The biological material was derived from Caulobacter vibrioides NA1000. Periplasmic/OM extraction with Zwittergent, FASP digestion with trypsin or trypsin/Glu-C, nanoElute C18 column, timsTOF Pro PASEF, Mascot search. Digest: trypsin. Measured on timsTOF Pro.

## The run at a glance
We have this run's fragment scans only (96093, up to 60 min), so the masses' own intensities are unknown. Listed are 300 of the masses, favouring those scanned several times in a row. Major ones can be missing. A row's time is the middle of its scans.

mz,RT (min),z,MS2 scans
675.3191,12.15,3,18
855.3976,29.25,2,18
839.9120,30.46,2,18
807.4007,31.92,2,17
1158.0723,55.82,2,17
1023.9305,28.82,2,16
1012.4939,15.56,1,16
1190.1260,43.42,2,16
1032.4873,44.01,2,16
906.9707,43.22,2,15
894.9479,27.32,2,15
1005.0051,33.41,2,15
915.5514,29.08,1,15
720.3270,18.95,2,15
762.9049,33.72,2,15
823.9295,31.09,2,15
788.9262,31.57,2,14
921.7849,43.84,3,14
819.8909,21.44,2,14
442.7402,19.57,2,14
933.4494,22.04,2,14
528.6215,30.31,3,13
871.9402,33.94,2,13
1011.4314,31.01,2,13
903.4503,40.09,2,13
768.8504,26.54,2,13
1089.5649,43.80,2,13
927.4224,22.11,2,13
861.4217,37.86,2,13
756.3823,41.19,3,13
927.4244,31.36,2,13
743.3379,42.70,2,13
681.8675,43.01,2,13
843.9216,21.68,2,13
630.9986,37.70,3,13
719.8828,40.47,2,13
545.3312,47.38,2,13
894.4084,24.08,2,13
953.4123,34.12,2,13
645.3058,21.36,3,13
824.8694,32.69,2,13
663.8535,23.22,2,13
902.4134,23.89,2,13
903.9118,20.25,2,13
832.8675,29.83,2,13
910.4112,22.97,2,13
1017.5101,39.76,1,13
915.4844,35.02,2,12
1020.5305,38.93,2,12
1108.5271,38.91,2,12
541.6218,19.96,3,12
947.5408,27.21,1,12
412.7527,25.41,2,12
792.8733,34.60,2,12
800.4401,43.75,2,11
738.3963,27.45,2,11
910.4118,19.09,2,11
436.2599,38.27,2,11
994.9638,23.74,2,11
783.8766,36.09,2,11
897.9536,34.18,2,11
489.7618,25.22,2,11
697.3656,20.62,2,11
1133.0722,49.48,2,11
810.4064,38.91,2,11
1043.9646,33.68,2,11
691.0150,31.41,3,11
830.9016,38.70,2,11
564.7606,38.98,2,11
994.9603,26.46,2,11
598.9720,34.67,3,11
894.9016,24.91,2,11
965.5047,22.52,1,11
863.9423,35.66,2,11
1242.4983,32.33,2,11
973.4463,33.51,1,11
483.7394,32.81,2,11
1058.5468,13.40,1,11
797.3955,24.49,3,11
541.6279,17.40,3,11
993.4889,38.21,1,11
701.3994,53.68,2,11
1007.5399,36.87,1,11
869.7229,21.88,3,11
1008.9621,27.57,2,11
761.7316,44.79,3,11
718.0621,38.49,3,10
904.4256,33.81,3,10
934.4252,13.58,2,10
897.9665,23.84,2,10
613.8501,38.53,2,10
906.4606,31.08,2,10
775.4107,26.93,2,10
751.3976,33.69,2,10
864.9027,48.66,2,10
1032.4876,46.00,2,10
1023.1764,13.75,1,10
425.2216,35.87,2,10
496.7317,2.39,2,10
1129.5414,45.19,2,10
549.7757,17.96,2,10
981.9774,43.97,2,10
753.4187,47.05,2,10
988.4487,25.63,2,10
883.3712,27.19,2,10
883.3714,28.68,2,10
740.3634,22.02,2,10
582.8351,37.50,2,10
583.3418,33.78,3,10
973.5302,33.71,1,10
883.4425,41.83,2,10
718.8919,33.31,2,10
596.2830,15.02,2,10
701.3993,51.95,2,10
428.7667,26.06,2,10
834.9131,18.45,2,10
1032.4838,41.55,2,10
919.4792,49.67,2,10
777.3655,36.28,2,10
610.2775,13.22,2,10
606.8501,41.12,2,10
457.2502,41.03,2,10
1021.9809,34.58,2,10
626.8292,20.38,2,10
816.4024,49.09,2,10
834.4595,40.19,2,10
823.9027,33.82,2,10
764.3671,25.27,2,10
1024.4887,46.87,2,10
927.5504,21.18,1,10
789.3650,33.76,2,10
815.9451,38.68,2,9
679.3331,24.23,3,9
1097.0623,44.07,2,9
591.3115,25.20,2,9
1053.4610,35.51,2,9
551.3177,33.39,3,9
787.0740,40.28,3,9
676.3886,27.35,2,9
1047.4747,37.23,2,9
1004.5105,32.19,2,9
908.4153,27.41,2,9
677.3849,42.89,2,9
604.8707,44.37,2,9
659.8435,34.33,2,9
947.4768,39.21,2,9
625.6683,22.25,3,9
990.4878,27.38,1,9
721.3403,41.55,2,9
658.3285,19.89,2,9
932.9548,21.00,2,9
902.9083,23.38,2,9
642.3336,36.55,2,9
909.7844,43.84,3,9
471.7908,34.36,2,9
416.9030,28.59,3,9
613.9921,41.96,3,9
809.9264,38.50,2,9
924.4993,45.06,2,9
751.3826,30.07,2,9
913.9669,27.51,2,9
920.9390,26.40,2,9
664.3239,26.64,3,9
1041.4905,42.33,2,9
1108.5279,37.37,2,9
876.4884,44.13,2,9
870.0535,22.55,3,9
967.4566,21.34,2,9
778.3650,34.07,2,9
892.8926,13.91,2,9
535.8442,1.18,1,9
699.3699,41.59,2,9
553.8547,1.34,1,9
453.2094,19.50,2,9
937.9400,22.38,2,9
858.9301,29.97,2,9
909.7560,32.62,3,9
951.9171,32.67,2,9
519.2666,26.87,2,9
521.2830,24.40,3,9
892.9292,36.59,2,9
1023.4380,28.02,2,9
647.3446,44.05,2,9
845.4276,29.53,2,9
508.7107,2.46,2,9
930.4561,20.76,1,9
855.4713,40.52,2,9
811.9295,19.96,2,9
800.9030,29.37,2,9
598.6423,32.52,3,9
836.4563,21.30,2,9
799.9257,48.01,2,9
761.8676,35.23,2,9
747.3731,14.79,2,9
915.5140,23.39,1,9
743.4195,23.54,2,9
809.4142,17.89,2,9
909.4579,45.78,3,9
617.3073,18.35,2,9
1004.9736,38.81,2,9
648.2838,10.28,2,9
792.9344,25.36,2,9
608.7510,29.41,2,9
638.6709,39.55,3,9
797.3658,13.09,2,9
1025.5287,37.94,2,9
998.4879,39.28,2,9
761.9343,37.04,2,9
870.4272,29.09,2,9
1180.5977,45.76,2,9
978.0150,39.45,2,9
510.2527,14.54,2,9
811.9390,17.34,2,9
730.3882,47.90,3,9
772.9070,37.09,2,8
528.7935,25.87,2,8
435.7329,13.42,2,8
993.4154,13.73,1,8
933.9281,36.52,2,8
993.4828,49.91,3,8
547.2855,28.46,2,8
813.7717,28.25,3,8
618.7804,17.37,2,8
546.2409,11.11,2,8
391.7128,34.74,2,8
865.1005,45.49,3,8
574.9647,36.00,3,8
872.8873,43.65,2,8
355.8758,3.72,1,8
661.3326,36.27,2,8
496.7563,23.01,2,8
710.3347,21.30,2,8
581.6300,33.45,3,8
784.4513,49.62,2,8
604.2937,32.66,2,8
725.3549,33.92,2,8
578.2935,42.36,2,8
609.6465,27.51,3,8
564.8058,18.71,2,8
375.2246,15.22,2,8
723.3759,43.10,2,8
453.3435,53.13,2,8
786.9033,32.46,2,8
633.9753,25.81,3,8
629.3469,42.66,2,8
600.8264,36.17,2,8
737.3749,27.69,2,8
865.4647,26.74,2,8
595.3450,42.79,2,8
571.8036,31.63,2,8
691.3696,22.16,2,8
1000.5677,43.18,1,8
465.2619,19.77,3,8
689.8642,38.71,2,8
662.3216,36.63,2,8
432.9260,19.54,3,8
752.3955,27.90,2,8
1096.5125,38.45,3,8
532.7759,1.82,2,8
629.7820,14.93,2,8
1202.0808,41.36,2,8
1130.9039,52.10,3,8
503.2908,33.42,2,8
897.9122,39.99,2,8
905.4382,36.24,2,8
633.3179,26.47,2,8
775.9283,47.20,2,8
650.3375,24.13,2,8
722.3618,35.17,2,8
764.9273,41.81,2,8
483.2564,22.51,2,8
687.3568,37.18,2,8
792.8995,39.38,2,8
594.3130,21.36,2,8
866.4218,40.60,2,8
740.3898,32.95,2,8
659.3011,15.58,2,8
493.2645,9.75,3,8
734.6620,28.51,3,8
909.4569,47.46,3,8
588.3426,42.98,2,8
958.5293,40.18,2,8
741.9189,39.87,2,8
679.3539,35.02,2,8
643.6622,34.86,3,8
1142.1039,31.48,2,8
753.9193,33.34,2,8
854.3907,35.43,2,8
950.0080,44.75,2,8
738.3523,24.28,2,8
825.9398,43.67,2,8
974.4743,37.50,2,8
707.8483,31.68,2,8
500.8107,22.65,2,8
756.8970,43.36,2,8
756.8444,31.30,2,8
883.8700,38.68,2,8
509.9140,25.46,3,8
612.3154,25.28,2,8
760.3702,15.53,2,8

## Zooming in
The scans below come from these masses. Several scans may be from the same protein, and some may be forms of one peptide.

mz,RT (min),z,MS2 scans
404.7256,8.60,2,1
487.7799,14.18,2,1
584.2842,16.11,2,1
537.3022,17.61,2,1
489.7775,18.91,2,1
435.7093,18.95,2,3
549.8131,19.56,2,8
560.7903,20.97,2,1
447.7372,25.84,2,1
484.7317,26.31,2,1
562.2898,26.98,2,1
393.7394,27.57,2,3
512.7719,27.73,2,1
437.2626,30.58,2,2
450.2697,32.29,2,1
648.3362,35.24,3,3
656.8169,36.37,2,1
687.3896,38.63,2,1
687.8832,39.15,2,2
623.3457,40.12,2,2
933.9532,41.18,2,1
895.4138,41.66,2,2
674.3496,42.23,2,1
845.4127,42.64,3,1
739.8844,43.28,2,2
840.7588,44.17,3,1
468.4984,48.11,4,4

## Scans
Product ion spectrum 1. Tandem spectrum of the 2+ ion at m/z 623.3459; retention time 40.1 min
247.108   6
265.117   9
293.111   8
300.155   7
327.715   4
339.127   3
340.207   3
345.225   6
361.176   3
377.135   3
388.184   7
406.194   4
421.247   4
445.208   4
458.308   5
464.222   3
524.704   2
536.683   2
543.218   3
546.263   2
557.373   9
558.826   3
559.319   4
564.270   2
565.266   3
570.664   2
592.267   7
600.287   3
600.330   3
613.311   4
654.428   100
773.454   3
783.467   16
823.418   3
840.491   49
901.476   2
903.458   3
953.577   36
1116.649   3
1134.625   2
Assignments: 345.225 -> y(3) +LGR; 458.308 -> y(4) +L; 557.373 -> y(5) +V; 654.428 -> y(6) +P; 327.715 -> y(6)++; 783.467 -> y(7) +E; 840.491 -> y(8) +G; 953.577 -> y(9) +L; 1116.649 -> y(10) +Y; 558.826 -> y(10)++; 293.111 -> b(2) +EY; 406.194 -> b(3) +L; 592.267 -> b(5) +GE; 901.476 -> b(8) +PVL; 388.184 -> b(3)-H2O; 445.208 -> b(4)-H2O; 265.117 -> a(2); 300.155 -> int LGE
Candidates, best first:
1. EYLGEPVLLGR - 99%
Source protein: Ring hydroxylating diooxygenase (CCNA_00774, A0A0H3C7S2)

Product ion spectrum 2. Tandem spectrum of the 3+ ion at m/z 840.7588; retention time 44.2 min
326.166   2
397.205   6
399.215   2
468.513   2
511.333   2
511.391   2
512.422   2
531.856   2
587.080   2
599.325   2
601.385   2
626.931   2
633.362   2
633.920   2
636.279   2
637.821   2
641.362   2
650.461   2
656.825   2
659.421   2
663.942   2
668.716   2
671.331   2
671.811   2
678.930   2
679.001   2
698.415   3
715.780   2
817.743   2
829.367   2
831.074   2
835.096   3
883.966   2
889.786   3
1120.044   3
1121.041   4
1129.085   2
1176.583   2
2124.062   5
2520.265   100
Assignments: 2124.062 -> y(19); 1120.044 -> y(20)++ +D; 1176.583 -> y(21)++ +I; 397.205 -> b(4); 883.966 -> y(16)-NH3++; 835.096 -> precursor-NH3+++; 2520.265 -> precursor
Candidates, best first:
1. APIDPENPNWPTTLKDDLVAEGK - 60%
Source protein: TonB-dependent receptor (CCNA_00615, A0A0H3C5V2), if the peptide is right

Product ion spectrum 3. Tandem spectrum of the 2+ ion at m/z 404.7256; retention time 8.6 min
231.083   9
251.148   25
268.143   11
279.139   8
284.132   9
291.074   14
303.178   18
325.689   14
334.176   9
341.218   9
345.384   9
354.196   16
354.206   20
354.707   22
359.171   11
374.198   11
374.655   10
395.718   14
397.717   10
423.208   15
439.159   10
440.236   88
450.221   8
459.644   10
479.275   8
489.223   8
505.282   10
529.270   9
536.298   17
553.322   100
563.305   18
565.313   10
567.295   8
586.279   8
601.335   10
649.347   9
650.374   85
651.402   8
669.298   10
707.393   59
Assignments: 303.178 -> y(2) +QR; 440.236 -> y(3) +H; 553.322 -> y(4) +L; 650.374 -> y(5) +P; 325.689 -> y(5)++; 707.393 -> y(6) +G; 354.196 -> y(6)++; 423.208 -> y(3)-NH3; 536.298 -> y(4)-NH3; 395.718 -> precursor-H2O++; 251.148 -> int LH
Candidates, best first:
1. TGPLHQR - 99%
Source protein: Histidine utilization repressor (CCNA_01013, A0A0H3C748)

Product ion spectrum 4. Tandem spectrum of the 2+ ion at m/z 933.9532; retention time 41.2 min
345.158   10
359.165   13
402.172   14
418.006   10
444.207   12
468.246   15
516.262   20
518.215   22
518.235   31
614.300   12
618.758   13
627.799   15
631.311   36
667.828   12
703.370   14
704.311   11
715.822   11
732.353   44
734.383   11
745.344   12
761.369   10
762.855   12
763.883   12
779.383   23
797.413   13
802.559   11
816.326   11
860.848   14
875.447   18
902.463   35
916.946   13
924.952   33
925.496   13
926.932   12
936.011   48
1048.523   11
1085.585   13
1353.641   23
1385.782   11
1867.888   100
Assignments: 518.235 -> y(5); 631.311 -> y(6) +I; 732.353 -> y(7) +T; 902.463 -> y(9) +GL; 779.383 -> b(7); 614.300 -> y(6)-NH3; 667.828 -> y(13)-H2O++; 761.369 -> b(7)-H2O; 924.952 -> precursor-H2O++; 402.172 -> int ASGW
Candidates, best first:
1. LASGWTYDAGLTIGGNDR - 90%
Source protein: TonB-dependent receptor (CCNA_00615, A0A0H3C5V2)

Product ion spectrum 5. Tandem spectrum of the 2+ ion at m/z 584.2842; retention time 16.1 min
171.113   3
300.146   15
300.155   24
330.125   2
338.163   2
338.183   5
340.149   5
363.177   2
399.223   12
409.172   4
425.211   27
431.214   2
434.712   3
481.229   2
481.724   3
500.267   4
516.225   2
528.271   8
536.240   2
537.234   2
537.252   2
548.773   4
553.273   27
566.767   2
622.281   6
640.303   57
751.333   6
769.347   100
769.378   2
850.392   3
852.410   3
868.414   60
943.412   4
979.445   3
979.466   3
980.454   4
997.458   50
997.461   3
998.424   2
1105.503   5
Assignments: 338.183 -> y(2) +YR; 425.211 -> y(3) +S; 553.273 -> y(4) +Q; 640.303 -> y(5) +S; 769.347 -> y(6) +E; 868.414 -> y(7) +V; 434.712 -> y(7)++; 997.458 -> y(8) +E; 548.773 -> y(9)++ +V; 171.113 -> b(2) +AV; 300.155 -> b(3) +E; 399.223 -> b(4) +V; 528.271 -> b(5) +E; 536.240 -> y(4)-NH3; 751.333 -> y(6)-H2O; 979.445 -> y(8)-H2O
Candidates, best first:
1. AVEVESQSYR - 99%
Source protein: TonB-dependent receptor (CCNA_00615, A0A0H3C5V2)

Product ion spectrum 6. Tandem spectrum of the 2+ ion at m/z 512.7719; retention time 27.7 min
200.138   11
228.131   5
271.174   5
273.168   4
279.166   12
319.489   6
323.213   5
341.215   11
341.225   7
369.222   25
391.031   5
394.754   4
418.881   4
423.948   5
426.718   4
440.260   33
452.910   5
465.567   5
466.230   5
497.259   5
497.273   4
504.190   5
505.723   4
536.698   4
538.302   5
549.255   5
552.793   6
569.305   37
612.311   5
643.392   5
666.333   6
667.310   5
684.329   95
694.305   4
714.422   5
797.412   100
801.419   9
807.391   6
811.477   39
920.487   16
Assignments: 369.222 -> y(3) +PPR; 440.260 -> y(4) +A; 569.305 -> y(5) +E; 684.329 -> y(6) +D; 797.412 -> y(7) +L; 228.131 -> b(2) +NL; 341.215 -> b(3) +L; 200.138 -> a(2)
Candidates, best first:
1. NLLDEAPPR - 99%
Source protein: TonB-dependent receptor (CCNA_00615, A0A0H3C5V2)

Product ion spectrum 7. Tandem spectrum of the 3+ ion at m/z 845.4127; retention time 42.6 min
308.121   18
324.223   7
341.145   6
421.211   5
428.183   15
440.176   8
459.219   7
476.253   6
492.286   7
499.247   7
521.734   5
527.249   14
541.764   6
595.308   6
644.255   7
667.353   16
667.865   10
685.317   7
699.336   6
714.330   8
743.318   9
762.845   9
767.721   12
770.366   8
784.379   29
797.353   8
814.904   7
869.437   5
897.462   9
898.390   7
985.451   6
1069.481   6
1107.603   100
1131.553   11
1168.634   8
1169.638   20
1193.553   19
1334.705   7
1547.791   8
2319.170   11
Assignments: 784.379 -> y(8); 897.462 -> y(9) +L; 1107.603 -> y(11) +PI; 667.353 -> y(13)++ +PE; 644.255 -> b(7); 743.318 -> b(8) +V; 440.176 -> b(5)-H2O; 1069.481 -> b(12)-H2O; 341.145 -> int NPE
Candidates, best first:
1. DTPSGDAVATATNPEPILGFSSTSAK - 60%
Source protein: TonB-dependent receptor (CCNA_00615, A0A0H3C5V2), if the peptide is right

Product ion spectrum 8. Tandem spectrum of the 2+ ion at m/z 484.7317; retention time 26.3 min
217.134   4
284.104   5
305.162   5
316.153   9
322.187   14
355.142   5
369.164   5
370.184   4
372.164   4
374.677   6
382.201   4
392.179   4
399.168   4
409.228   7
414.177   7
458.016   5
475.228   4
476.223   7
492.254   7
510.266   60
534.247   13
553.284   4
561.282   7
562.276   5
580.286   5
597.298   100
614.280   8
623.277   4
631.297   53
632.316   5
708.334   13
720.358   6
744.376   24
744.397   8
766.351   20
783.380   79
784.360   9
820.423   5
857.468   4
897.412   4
Assignments: 322.187 -> y(2) +FR; 510.266 -> y(4) +TS; 597.298 -> y(5) +S; 783.380 -> y(6) +W; 897.412 -> y(7) +N; 372.164 -> b(3) +ANW; 305.162 -> y(2)-NH3; 492.254 -> y(4)-H2O; 766.351 -> y(6)-NH3; 355.142 -> b(3)-NH3; 476.223 -> precursor-NH3++
Candidates, best first:
1. ANWSTSFR - 99%
Source protein: TonB-dependent receptor (CCNA_00615, A0A0H3C5V2)

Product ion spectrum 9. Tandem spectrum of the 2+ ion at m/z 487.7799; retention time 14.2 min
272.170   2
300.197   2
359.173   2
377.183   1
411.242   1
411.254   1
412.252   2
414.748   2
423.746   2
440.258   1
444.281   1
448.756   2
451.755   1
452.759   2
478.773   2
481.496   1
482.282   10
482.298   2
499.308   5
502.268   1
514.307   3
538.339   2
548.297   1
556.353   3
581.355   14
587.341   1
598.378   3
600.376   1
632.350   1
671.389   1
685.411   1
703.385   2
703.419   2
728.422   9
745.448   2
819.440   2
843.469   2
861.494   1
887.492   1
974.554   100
Assignments: 272.170 -> y(2) +PR; 499.308 -> y(4) +AR; 598.378 -> y(5) +V; 745.448 -> y(6) +F; 423.746 -> y(7)++ +T; 377.183 -> b(4); 703.385 -> b(7) +VAR; 411.242 -> y(3)-NH3; 482.282 -> y(4)-NH3; 581.355 -> y(5)-NH3; 728.422 -> y(6)-NH3; 414.748 -> y(7)-H2O++; 359.173 -> b(4)-H2O; 478.773 -> precursor-H2O++; 974.554 -> precursor
Candidates, best first:
1. AGTFVARPR - 99%
Source protein: Histidine utilization repressor (CCNA_01013, A0A0H3C748)

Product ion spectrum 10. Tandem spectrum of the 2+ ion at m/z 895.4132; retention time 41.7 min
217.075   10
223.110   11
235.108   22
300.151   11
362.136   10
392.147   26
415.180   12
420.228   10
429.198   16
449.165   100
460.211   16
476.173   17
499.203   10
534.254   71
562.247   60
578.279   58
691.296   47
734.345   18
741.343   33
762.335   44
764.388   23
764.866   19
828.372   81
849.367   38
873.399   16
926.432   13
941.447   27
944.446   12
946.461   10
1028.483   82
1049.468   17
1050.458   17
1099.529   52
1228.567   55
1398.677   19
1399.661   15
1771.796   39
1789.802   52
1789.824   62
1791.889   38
Assignments: 578.279 -> y(6); 741.343 -> y(7) +Y; 828.372 -> y(8) +S; 941.447 -> y(9) +L; 1028.483 -> y(10) +S; 1099.529 -> y(11) +A; 1228.567 -> y(12) +E; 1398.677 -> y(14) +GL; 392.147 -> b(3) +DFE; 449.165 -> b(4) +G; 562.247 -> b(5) +L; 691.296 -> b(6) +E; 762.335 -> b(7) +A; 849.367 -> b(8) +S; 1049.468 -> b(10) +LS; 944.446 -> b(9)-H2O; 235.108 -> a(2); 534.254 -> a(5); 1789.824 -> precursor; 429.198 -> int EGLE
Candidates, best first:
1. DFEGLEASLSYGDSTAK - 99%
Source protein: TonB-dependent receptor (CCNA_00615, A0A0H3C5V2)

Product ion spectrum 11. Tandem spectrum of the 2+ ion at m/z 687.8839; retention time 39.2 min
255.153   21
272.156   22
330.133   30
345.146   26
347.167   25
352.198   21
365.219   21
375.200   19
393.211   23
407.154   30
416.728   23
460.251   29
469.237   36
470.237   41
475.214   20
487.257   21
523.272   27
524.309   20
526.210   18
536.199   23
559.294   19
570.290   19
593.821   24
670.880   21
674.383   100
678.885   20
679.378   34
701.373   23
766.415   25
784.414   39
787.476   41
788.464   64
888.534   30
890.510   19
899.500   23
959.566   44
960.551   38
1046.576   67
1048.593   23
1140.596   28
Assignments: 347.167 -> y(3) +N[+0.9840]GR; 460.251 -> y(4) +I; 674.383 -> y(6) +TL; 787.476 -> y(7) +L; 959.566 -> y(9) +AT; 1046.576 -> y(10) +S; 487.257 -> b(6); 701.373 -> b(8) +TL; 593.821 -> y(12)-H2O++; 469.237 -> b(6)-H2O; 570.290 -> b(7)-H2O; 784.414 -> b(9)-H2O; 678.885 -> precursor-H2O++; 679.378 -> precursor-NH3++
Candidates, best first:
1. GLGTSATLTLIN[+0.9840]GR - 90%
Source protein: TonB-dependent receptor (CCNA_00615, A0A0H3C5V2)

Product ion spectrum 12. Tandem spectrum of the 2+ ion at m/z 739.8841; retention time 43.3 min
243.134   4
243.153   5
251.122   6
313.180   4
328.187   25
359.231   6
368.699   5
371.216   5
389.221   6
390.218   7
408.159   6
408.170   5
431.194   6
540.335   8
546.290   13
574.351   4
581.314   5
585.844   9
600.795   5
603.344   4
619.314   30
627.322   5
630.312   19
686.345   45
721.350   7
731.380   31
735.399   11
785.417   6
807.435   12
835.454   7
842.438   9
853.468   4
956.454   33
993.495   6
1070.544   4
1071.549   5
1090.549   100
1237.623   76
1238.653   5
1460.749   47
Assignments: 368.699 -> y(6)++; 807.435 -> y(7) +A; 993.495 -> y(9) +GE; 1090.549 -> y(10) +P; 1237.623 -> y(11) +F; 619.314 -> y(11)++; 389.221 -> b(3) +QIF; 731.380 -> precursor-NH3++; 328.187 -> int DLV; 431.194 -> int FPGE
Candidates, best first:
1. QIFPGEAYDLVAR - 90%
Source protein: Histidine utilization repressor (CCNA_01013, A0A0H3C748)

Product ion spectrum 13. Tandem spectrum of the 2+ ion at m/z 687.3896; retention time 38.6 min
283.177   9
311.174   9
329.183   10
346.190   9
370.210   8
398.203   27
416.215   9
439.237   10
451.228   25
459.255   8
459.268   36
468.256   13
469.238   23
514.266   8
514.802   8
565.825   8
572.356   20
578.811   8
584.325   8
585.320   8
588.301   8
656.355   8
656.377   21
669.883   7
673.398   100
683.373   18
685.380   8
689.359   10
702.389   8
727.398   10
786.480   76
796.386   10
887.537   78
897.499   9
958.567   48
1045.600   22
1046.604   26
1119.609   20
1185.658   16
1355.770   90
Compared with scan 11, the neutral mass is about 0.99 Da lighter. Moved by the same mass: scan 11's y(4) to 459.268, y(6) to 673.398, y(7) to 786.480, y(9) to 958.567, y(10) to 1045.600.
Assignments: 346.190 -> y(3) +NGR; 459.268 -> y(4) +I; 572.356 -> y(5) +L; 673.398 -> y(6) +T; 786.480 -> y(7) +L; 887.537 -> y(8) +T; 958.567 -> y(9) +A; 1045.600 -> y(10) +S; 329.183 -> b(4); 416.215 -> b(5) +S; 588.301 -> b(7) +AT; 656.377 -> y(6)-NH3; 1185.658 -> y(12)-H2O; 311.174 -> b(4)-H2O; 398.203 -> b(5)-H2O; 469.238 -> b(6)-H2O; 683.373 -> b(8)-H2O; 897.499 -> b(10)-H2O; 1046.604 -> y(10) M+1
Candidates, best first:
1. GLGTSATLTLINGR - 99%
Source protein: TonB-dependent receptor (CCNA_00615, A0A0H3C5V2)

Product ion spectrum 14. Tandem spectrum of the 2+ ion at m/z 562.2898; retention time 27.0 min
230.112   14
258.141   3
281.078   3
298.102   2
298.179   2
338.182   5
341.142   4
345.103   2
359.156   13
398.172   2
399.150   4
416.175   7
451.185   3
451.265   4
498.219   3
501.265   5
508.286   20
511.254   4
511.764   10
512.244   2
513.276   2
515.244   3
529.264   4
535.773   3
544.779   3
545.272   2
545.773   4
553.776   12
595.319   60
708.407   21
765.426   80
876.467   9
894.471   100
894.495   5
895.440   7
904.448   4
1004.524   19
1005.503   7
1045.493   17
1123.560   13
Assignments: 338.182 -> y(2) +YR; 451.265 -> y(3) +L; 508.286 -> y(4) +G; 595.319 -> y(5) +S; 708.407 -> y(6) +L; 765.426 -> y(7) +G; 894.471 -> y(8) +E; 511.764 -> y(9)++ +Q; 230.112 -> b(2) +TQ; 359.156 -> b(3) +E; 416.175 -> b(4) +G; 529.264 -> b(5) +L; 876.467 -> y(8)-H2O; 1004.524 -> y(9)-H2O; 1005.503 -> y(9)-NH3; 341.142 -> b(3)-H2O; 398.172 -> b(4)-H2O; 399.150 -> b(4)-NH3; 511.254 -> b(5)-H2O; 512.244 -> b(5)-NH3; 501.265 -> a(5); 553.776 -> precursor-NH3++
Candidates, best first:
1. TQEGLSGLYR - 99%
Source protein: TonB-dependent receptor (CCNA_00615, A0A0H3C5V2)

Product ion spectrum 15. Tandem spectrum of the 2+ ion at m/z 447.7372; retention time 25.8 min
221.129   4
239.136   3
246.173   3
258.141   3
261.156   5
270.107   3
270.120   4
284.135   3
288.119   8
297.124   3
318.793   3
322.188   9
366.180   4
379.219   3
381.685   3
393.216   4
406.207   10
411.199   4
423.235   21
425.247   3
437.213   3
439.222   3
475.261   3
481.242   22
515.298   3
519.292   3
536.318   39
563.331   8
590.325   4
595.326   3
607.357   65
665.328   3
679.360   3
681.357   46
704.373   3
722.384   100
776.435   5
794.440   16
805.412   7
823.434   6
Assignments: 322.188 -> y(2) +FR; 423.235 -> y(3) +T; 536.318 -> y(4) +L; 607.357 -> y(5) +A; 722.384 -> y(6) +D; 823.434 -> y(7) +T; 288.119 -> b(3) +ATD; 406.207 -> y(3)-NH3; 519.292 -> y(4)-NH3; 590.325 -> y(5)-NH3; 704.373 -> y(6)-H2O; 270.107 -> b(3)-H2O; 439.222 -> precursor-NH3++
Candidates, best first:
1. ATDALTFR - 99%
Source protein: TonB-dependent receptor (CCNA_00615, A0A0H3C5V2)

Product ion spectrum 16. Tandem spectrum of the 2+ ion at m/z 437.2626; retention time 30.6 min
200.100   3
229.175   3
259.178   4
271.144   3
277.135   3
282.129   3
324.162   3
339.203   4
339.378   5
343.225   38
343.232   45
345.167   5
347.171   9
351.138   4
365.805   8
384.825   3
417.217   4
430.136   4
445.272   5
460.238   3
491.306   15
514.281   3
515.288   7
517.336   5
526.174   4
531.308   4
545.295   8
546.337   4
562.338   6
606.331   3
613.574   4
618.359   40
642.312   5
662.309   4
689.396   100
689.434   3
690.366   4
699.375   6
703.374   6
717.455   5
Assignments: 343.232 -> y(3) +PVK; 618.359 -> y(6) +GAF; 689.396 -> y(7) +A; 347.171 -> int AGAF
Candidates, best first:
1. ALAGAFPVK - 85%
Source protein: TonB-dependent receptor (CCNA_00615, A0A0H3C5V2)

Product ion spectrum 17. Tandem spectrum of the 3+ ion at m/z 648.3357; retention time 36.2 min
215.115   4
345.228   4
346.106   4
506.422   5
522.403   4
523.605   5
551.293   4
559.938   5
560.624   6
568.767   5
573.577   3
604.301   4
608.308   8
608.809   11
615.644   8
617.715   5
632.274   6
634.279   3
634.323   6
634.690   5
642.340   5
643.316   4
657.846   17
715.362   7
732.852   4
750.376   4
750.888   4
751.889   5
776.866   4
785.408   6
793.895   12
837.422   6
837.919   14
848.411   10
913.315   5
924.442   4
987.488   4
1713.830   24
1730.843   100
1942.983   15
Assignments: 345.228 -> y(3) +IGR; 987.488 -> y(8); 608.308 -> y(10)++ +DL; 657.846 -> y(11)++ +V; 750.376 -> y(13)++ +AN; 793.895 -> y(14)++ +S; 837.422 -> y(15)++ +S; 1730.843 -> y(16) +G; 215.115 -> y(2)-NH3; 1713.830 -> y(16)-NH3; 642.340 -> precursor-H2O+++; 1942.983 -> precursor; 608.809 -> y(10)++ M+1
Candidates, best first:
1. VLGSSANVDLYNHDLIGR - 90%
Source protein: TonB-dependent receptor (CCNA_00615, A0A0H3C5V2)

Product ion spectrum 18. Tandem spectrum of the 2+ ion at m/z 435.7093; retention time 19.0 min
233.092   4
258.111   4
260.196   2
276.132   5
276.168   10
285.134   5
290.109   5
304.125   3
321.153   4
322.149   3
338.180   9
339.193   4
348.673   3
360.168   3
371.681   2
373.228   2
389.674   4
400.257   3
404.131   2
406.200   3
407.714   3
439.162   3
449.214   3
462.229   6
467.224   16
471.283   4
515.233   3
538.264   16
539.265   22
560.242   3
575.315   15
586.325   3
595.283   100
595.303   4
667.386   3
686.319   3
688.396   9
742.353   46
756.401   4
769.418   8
Assignments: 338.180 -> y(2) +YR; 467.224 -> y(3) +E; 538.264 -> y(4) +A; 595.283 -> y(5) +G; 742.353 -> y(6) +F; 371.681 -> y(6)++; 276.132 -> b(3) +GAF; 321.153 -> y(2)-NH3; 449.214 -> y(3)-H2O; 515.233 -> b(6)-H2O
Candidates, best first:
1. GAFGAEYR - 99%
Source protein: TonB-dependent receptor (CCNA_00615, A0A0H3C5V2)

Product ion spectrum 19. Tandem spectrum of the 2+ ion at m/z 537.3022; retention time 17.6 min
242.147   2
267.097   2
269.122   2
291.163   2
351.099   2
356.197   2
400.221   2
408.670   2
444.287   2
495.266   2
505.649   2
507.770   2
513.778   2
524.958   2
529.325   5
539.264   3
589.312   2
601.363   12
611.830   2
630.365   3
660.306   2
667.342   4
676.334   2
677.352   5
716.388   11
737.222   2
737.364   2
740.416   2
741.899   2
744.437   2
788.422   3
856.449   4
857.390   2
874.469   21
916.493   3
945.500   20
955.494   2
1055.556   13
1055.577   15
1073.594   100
Assignments: 601.363 -> y(5); 716.388 -> y(6) +D; 874.469 -> y(8) +SA; 945.500 -> y(9) +A; 400.221 -> y(3)-NH3; 856.449 -> y(8)-H2O; 1073.594 -> precursor
Candidates, best first:
1. KASADALIER - 90%
Source protein: TonB-dependent receptor (CCNA_00615, A0A0H3C5V2)

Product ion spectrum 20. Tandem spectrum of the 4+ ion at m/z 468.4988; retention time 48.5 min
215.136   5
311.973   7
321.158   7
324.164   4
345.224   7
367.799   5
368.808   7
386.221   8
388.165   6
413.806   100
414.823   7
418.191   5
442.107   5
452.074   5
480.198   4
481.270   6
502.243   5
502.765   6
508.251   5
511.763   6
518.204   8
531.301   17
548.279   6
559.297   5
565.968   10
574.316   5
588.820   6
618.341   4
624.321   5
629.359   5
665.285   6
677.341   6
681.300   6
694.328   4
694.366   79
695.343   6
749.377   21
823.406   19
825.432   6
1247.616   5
Assignments: none made
Candidates, best first: unknown

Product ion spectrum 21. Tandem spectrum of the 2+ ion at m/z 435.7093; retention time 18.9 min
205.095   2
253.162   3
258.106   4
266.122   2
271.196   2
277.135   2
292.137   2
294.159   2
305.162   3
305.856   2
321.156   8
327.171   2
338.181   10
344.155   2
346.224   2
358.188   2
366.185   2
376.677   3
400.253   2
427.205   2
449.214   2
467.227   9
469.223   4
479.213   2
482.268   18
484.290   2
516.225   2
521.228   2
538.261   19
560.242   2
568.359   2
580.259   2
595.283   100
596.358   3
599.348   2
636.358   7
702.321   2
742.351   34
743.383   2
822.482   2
Same precursor as scan 18 and at about the same time. Shared peaks include that scan's y(2), y(3), y(4), y(5) and y(6).
Assignments: 338.181 -> y(2) +YR; 467.227 -> y(3) +E; 538.261 -> y(4) +A; 595.283 -> y(5) +G; 742.351 -> y(6) +F; 321.156 -> y(2)-NH3; 449.214 -> y(3)-H2O; 205.095 -> int FG; 258.106 -> int GAE
Candidates, best first:
1. GAFGAEYR - 99%
Source protein: TonB-dependent receptor (CCNA_00615, A0A0H3C5V2)

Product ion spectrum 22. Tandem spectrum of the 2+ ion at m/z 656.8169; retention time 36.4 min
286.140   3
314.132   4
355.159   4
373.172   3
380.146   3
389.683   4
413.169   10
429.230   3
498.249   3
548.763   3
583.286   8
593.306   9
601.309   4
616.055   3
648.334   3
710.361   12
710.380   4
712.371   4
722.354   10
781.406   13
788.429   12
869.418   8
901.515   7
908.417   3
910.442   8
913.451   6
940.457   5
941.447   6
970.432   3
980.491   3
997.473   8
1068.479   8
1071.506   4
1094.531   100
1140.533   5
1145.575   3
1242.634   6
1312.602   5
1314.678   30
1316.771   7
Assignments: 710.361 -> y(6); 781.406 -> y(7) +A; 910.442 -> y(8) +E; 997.473 -> y(9) +S; 1094.531 -> y(10) +P; 583.286 -> y(11)++ +A; 908.417 -> b(9); 314.132 -> int PSE
Candidates, best first:
1. FAPSEAGFTMVR - 90%
Source protein: Ring hydroxylating diooxygenase (CCNA_00774, A0A0H3C7S2)
Likely co-fragmented peptide: APDELEAALAASR, 2+, precursor 657.34. Ions: 413.169 -> b(4); 788.429 -> y(8); 1145.575 -> y(11); 1242.634 -> y(12)

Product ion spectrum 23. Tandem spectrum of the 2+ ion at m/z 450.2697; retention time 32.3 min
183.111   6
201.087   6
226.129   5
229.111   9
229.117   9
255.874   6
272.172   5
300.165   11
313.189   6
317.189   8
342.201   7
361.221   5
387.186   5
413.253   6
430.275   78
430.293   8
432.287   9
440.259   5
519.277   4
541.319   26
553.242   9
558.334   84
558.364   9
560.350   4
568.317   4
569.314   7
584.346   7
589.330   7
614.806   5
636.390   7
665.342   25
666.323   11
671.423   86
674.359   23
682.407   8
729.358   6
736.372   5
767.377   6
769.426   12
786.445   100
Assignments: 317.189 -> y(3) +AAR; 430.275 -> y(4) +L; 558.334 -> y(5) +Q; 671.423 -> y(6) +L; 786.445 -> y(7) +D; 229.117 -> b(2) +LD; 342.201 -> b(3) +L; 300.165 -> y(3)-NH3; 413.253 -> y(4)-NH3; 313.189 -> int QLA
Candidates, best first:
1. LDLQLAAR - 99%
Source protein: TonB-dependent receptor (CCNA_00615, A0A0H3C5V2)

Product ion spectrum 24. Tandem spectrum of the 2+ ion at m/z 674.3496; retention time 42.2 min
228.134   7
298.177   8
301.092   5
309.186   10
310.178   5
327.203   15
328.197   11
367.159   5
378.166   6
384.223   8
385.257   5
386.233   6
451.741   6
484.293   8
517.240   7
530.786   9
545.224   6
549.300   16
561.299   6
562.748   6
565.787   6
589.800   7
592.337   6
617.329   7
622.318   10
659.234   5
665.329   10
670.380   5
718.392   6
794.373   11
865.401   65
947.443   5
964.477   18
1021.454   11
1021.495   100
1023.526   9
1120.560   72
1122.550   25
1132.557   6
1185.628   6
Assignments: 665.329 -> y(5); 794.373 -> y(6) +E; 865.401 -> y(7) +A; 964.477 -> y(8) +V; 1021.495 -> y(9) +G; 1120.560 -> y(10) +V; 617.329 -> y(11)++ +L; 228.134 -> b(2) +NL; 327.203 -> b(3) +V; 384.223 -> b(4) +G; 947.443 -> y(8)-NH3; 310.178 -> b(3)-NH3
Candidates, best first:
1. NLVGVAEDDFIR - 99%
Source protein: TonB-dependent receptor (CCNA_00615, A0A0H3C5V2)

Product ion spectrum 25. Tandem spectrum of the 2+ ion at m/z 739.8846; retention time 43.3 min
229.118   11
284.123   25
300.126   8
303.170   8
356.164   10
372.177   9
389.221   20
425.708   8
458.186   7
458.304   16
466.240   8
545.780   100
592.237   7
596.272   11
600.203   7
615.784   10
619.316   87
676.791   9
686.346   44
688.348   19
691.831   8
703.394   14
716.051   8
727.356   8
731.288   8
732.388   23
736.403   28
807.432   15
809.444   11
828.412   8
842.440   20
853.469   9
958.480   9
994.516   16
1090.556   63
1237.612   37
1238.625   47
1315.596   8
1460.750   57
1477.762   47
The same precursor as scan 12 and at about the same time. The peaks in common include scan 12's b(3), y(7), y(10), y(11) and y(11)++.
Assignments: 458.304 -> y(4); 736.403 -> y(6) +YD; 807.432 -> y(7) +A; 1090.556 -> y(10) +PGE; 545.780 -> y(10)++; 1237.612 -> y(11) +F; 619.316 -> y(11)++; 389.221 -> b(3) +QIF; 229.118 -> int DL; 284.123 -> int PGE; 1238.625 -> y(11) M+1
Candidates, best first:
1. QIFPGEAYDLVAR - 90%
Source protein: Histidine utilization repressor (CCNA_01013, A0A0H3C748)

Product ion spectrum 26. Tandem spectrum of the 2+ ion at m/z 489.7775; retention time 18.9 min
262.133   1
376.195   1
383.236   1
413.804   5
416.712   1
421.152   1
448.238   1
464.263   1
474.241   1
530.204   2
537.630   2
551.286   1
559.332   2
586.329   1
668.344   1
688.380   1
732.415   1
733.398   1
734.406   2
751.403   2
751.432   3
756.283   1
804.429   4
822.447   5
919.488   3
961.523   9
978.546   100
Assignments: 464.263 -> y(4); 551.286 -> y(5) +S; 751.403 -> y(7) +SI; 822.447 -> y(8) +A; 586.329 -> b(6); 733.398 -> b(7) +F; 804.429 -> b(8) +A; 376.195 -> y(3)-NH3; 978.546 -> precursor
Candidates, best first:
1. RASISAFAR - 90%
Source protein: TonB-dependent receptor (CCNA_00615, A0A0H3C5V2)

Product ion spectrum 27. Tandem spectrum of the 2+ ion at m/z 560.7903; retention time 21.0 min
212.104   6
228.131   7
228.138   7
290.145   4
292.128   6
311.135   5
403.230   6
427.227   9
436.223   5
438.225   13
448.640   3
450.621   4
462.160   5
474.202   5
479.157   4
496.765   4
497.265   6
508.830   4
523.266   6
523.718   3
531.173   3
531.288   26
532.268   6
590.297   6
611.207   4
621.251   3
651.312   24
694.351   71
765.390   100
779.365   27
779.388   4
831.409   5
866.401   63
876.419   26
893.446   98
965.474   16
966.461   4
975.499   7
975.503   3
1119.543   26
Assignments: 290.145 -> y(2) +DR; 403.230 -> y(3) +I; 531.288 -> y(4) +Q; 694.351 -> y(5) +Y; 765.390 -> y(6) +A; 893.446 -> y(7) +Q; 496.765 -> y(8)++ +V; 228.131 -> b(3) +GAV; 427.227 -> b(5) +QA; 590.297 -> b(6) +Y; 876.419 -> y(7)-NH3; 438.225 -> y(7)-H2O++; 292.128 -> int YQ
Candidates, best first:
1. GAVQAYQIDR - 99%
Source protein: TonB-dependent receptor (CCNA_00615, A0A0H3C5V2)
Likely co-fragmented peptide: GPVSQEFEAR, 2+, precursor 560.28. Ions: 651.312 -> y(5); 779.365 -> y(6); 866.401 -> y(7); 965.474 -> y(8)

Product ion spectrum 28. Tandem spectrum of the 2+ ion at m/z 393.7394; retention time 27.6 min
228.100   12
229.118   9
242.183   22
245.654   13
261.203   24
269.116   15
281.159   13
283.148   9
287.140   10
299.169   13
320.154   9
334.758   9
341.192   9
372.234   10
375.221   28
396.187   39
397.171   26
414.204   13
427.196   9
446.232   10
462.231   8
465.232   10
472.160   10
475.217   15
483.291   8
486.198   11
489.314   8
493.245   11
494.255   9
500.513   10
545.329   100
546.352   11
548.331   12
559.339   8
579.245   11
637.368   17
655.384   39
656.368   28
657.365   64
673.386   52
Assignments: 375.221 -> y(3) +DLK; 545.329 -> y(5) +GL; 673.386 -> y(6) +Q; 299.169 -> b(3) +IQG; 655.384 -> y(6)-H2O; 656.368 -> y(6)-NH3; 281.159 -> b(3)-H2O
Candidates, best first:
1. IQGLDLK - 90%
Source protein: TonB-dependent receptor (CCNA_00615, A0A0H3C5V2)

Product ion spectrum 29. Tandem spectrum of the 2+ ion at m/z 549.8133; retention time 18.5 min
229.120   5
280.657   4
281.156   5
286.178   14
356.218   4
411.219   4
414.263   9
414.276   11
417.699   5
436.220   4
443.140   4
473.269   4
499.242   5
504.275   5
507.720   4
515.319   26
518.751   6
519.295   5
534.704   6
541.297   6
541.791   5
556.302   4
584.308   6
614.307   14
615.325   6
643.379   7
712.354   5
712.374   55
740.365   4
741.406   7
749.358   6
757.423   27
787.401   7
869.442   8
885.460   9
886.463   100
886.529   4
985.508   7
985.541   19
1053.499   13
Assignments: 414.276 -> y(4); 515.319 -> y(5) +T; 643.379 -> y(6) +Q; 757.423 -> y(7) +N; 886.463 -> y(8) +E; 985.541 -> y(9) +V; 584.308 -> b(5); 869.442 -> y(8)-NH3; 541.297 -> precursor-NH3++; 229.120 -> int VE
Candidates, best first:
1. IVENQTPGLK - 99%
Source protein: Ring hydroxylating diooxygenase (CCNA_00774, A0A0H3C7S2)

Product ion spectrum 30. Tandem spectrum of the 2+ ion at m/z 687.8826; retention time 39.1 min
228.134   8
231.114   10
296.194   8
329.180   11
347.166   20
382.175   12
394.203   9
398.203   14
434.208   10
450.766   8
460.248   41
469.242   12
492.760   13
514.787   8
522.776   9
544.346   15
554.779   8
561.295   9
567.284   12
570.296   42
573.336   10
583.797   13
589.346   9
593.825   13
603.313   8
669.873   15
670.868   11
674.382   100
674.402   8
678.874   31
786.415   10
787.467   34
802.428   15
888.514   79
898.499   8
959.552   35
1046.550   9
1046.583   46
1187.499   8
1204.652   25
Same precursor as scan 11 and at about the same time. The peaks in common include scan 11's y(3), y(4), y(6), y(7), y(9) and y(10).
Assignments: 347.166 -> y(3) +N[+0.9840]GR; 460.248 -> y(4) +I; 573.336 -> y(5) +L; 674.382 -> y(6) +T; 787.467 -> y(7) +L; 888.514 -> y(8) +T; 959.552 -> y(9) +A; 1046.583 -> y(10) +S; 1204.652 -> y(12) +GT; 228.134 -> b(3) +GLG; 329.180 -> b(4) +T; 802.428 -> b(9); 514.787 -> y(10)-H2O++; 593.825 -> y(12)-H2O++; 398.203 -> b(5)-H2O; 469.242 -> b(6)-H2O; 678.874 -> precursor-H2O++
Candidates, best first:
1. GLGTSATLTLIN[+0.9840]GR - 90%
Source protein: TonB-dependent receptor (CCNA_00615, A0A0H3C5V2)

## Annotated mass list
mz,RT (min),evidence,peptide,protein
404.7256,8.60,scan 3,TGPLHQR,Histidine utilization repressor (A0A0H3C748)
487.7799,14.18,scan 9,AGTFVARPR,Histidine utilization repressor (A0A0H3C748)
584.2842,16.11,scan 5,AVEVESQSYR,TonB-dependent receptor (A0A0H3C5V2)
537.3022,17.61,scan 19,KASADALIER,TonB-dependent receptor (A0A0H3C5V2)
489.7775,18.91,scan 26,RASISAFAR,TonB-dependent receptor (A0A0H3C5V2)
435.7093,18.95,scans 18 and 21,GAFGAEYR,TonB-dependent receptor (A0A0H3C5V2)
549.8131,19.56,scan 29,IVENQTPGLK,Ring hydroxylating diooxygenase (A0A0H3C7S2)
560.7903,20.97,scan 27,GAVQAYQIDR,TonB-dependent receptor (A0A0H3C5V2)
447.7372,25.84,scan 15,ATDALTFR,TonB-dependent receptor (A0A0H3C5V2)
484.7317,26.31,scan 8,ANWSTSFR,TonB-dependent receptor (A0A0H3C5V2)
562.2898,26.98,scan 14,TQEGLSGLYR,TonB-dependent receptor (A0A0H3C5V2)
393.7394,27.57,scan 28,IQGLDLK,TonB-dependent receptor (A0A0H3C5V2)
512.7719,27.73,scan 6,NLLDEAPPR,TonB-dependent receptor (A0A0H3C5V2)
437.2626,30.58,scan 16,ALAGAFPVK,TonB-dependent receptor (A0A0H3C5V2)
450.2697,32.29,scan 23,LDLQLAAR,TonB-dependent receptor (A0A0H3C5V2)
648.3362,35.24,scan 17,VLGSSANVDLYNHDLIGR,TonB-dependent receptor (A0A0H3C5V2)
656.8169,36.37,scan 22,FAPSEAGFTMVR,Ring hydroxylating diooxygenase (A0A0H3C7S2)
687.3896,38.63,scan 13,GLGTSATLTLINGR,TonB-dependent receptor (A0A0H3C5V2)
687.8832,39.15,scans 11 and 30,GLGTSATLTLIN[+0.9840]GR,TonB-dependent receptor (A0A0H3C5V2)
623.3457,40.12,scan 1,EYLGEPVLLGR,Ring hydroxylating diooxygenase (A0A0H3C7S2)
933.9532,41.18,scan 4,LASGWTYDAGLTIGGNDR,TonB-dependent receptor (A0A0H3C5V2)
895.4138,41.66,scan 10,DFEGLEASLSYGDSTAK,TonB-dependent receptor (A0A0H3C5V2)
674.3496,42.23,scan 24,NLVGVAEDDFIR,TonB-dependent receptor (A0A0H3C5V2)
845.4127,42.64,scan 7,DTPSGDAVATATNPEPILGFSSTSAK (uncertain),"TonB-dependent receptor (A0A0H3C5V2), if the peptide is right"
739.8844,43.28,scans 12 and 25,QIFPGEAYDLVAR,Histidine utilization repressor (A0A0H3C748)
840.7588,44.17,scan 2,APIDPENPNWPTTLKDDLVAEGK (uncertain),"TonB-dependent receptor (A0A0H3C5V2), if the peptide is right"
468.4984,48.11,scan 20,unknown,-

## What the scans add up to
- Scans 1, 22 and 29: 3 peptides of Ring hydroxylating diooxygenase (CCNA_00774, A0A0H3C7S2). These scans cover residues 46-56, 213-224 and 312-321 of its 369 residues.
- Scans 3, 9, 12 and 25: 3 peptides of Histidine utilization repressor (CCNA_01013, A0A0H3C748). These scans cover residues 2-8, 64-72 and 218-230 of its 235 residues.
- Scans 4, 5, 6, 8, 10, 11, 13, 14, 15, 16, 17, 18, 19, 21, 23, 24, 26, 27, 28 and 30: 17 peptides of TonB-dependent receptor (CCNA_00615, A0A0H3C5V2). These scans cover residues 89-105, 156-178, 224-240, 430-439, 448-475, 573-580, 631-638, 659-674, 755-766, 768-776, 844-853 and 936-962 of its 972 residues. Scans 2 and 7 may belong here too.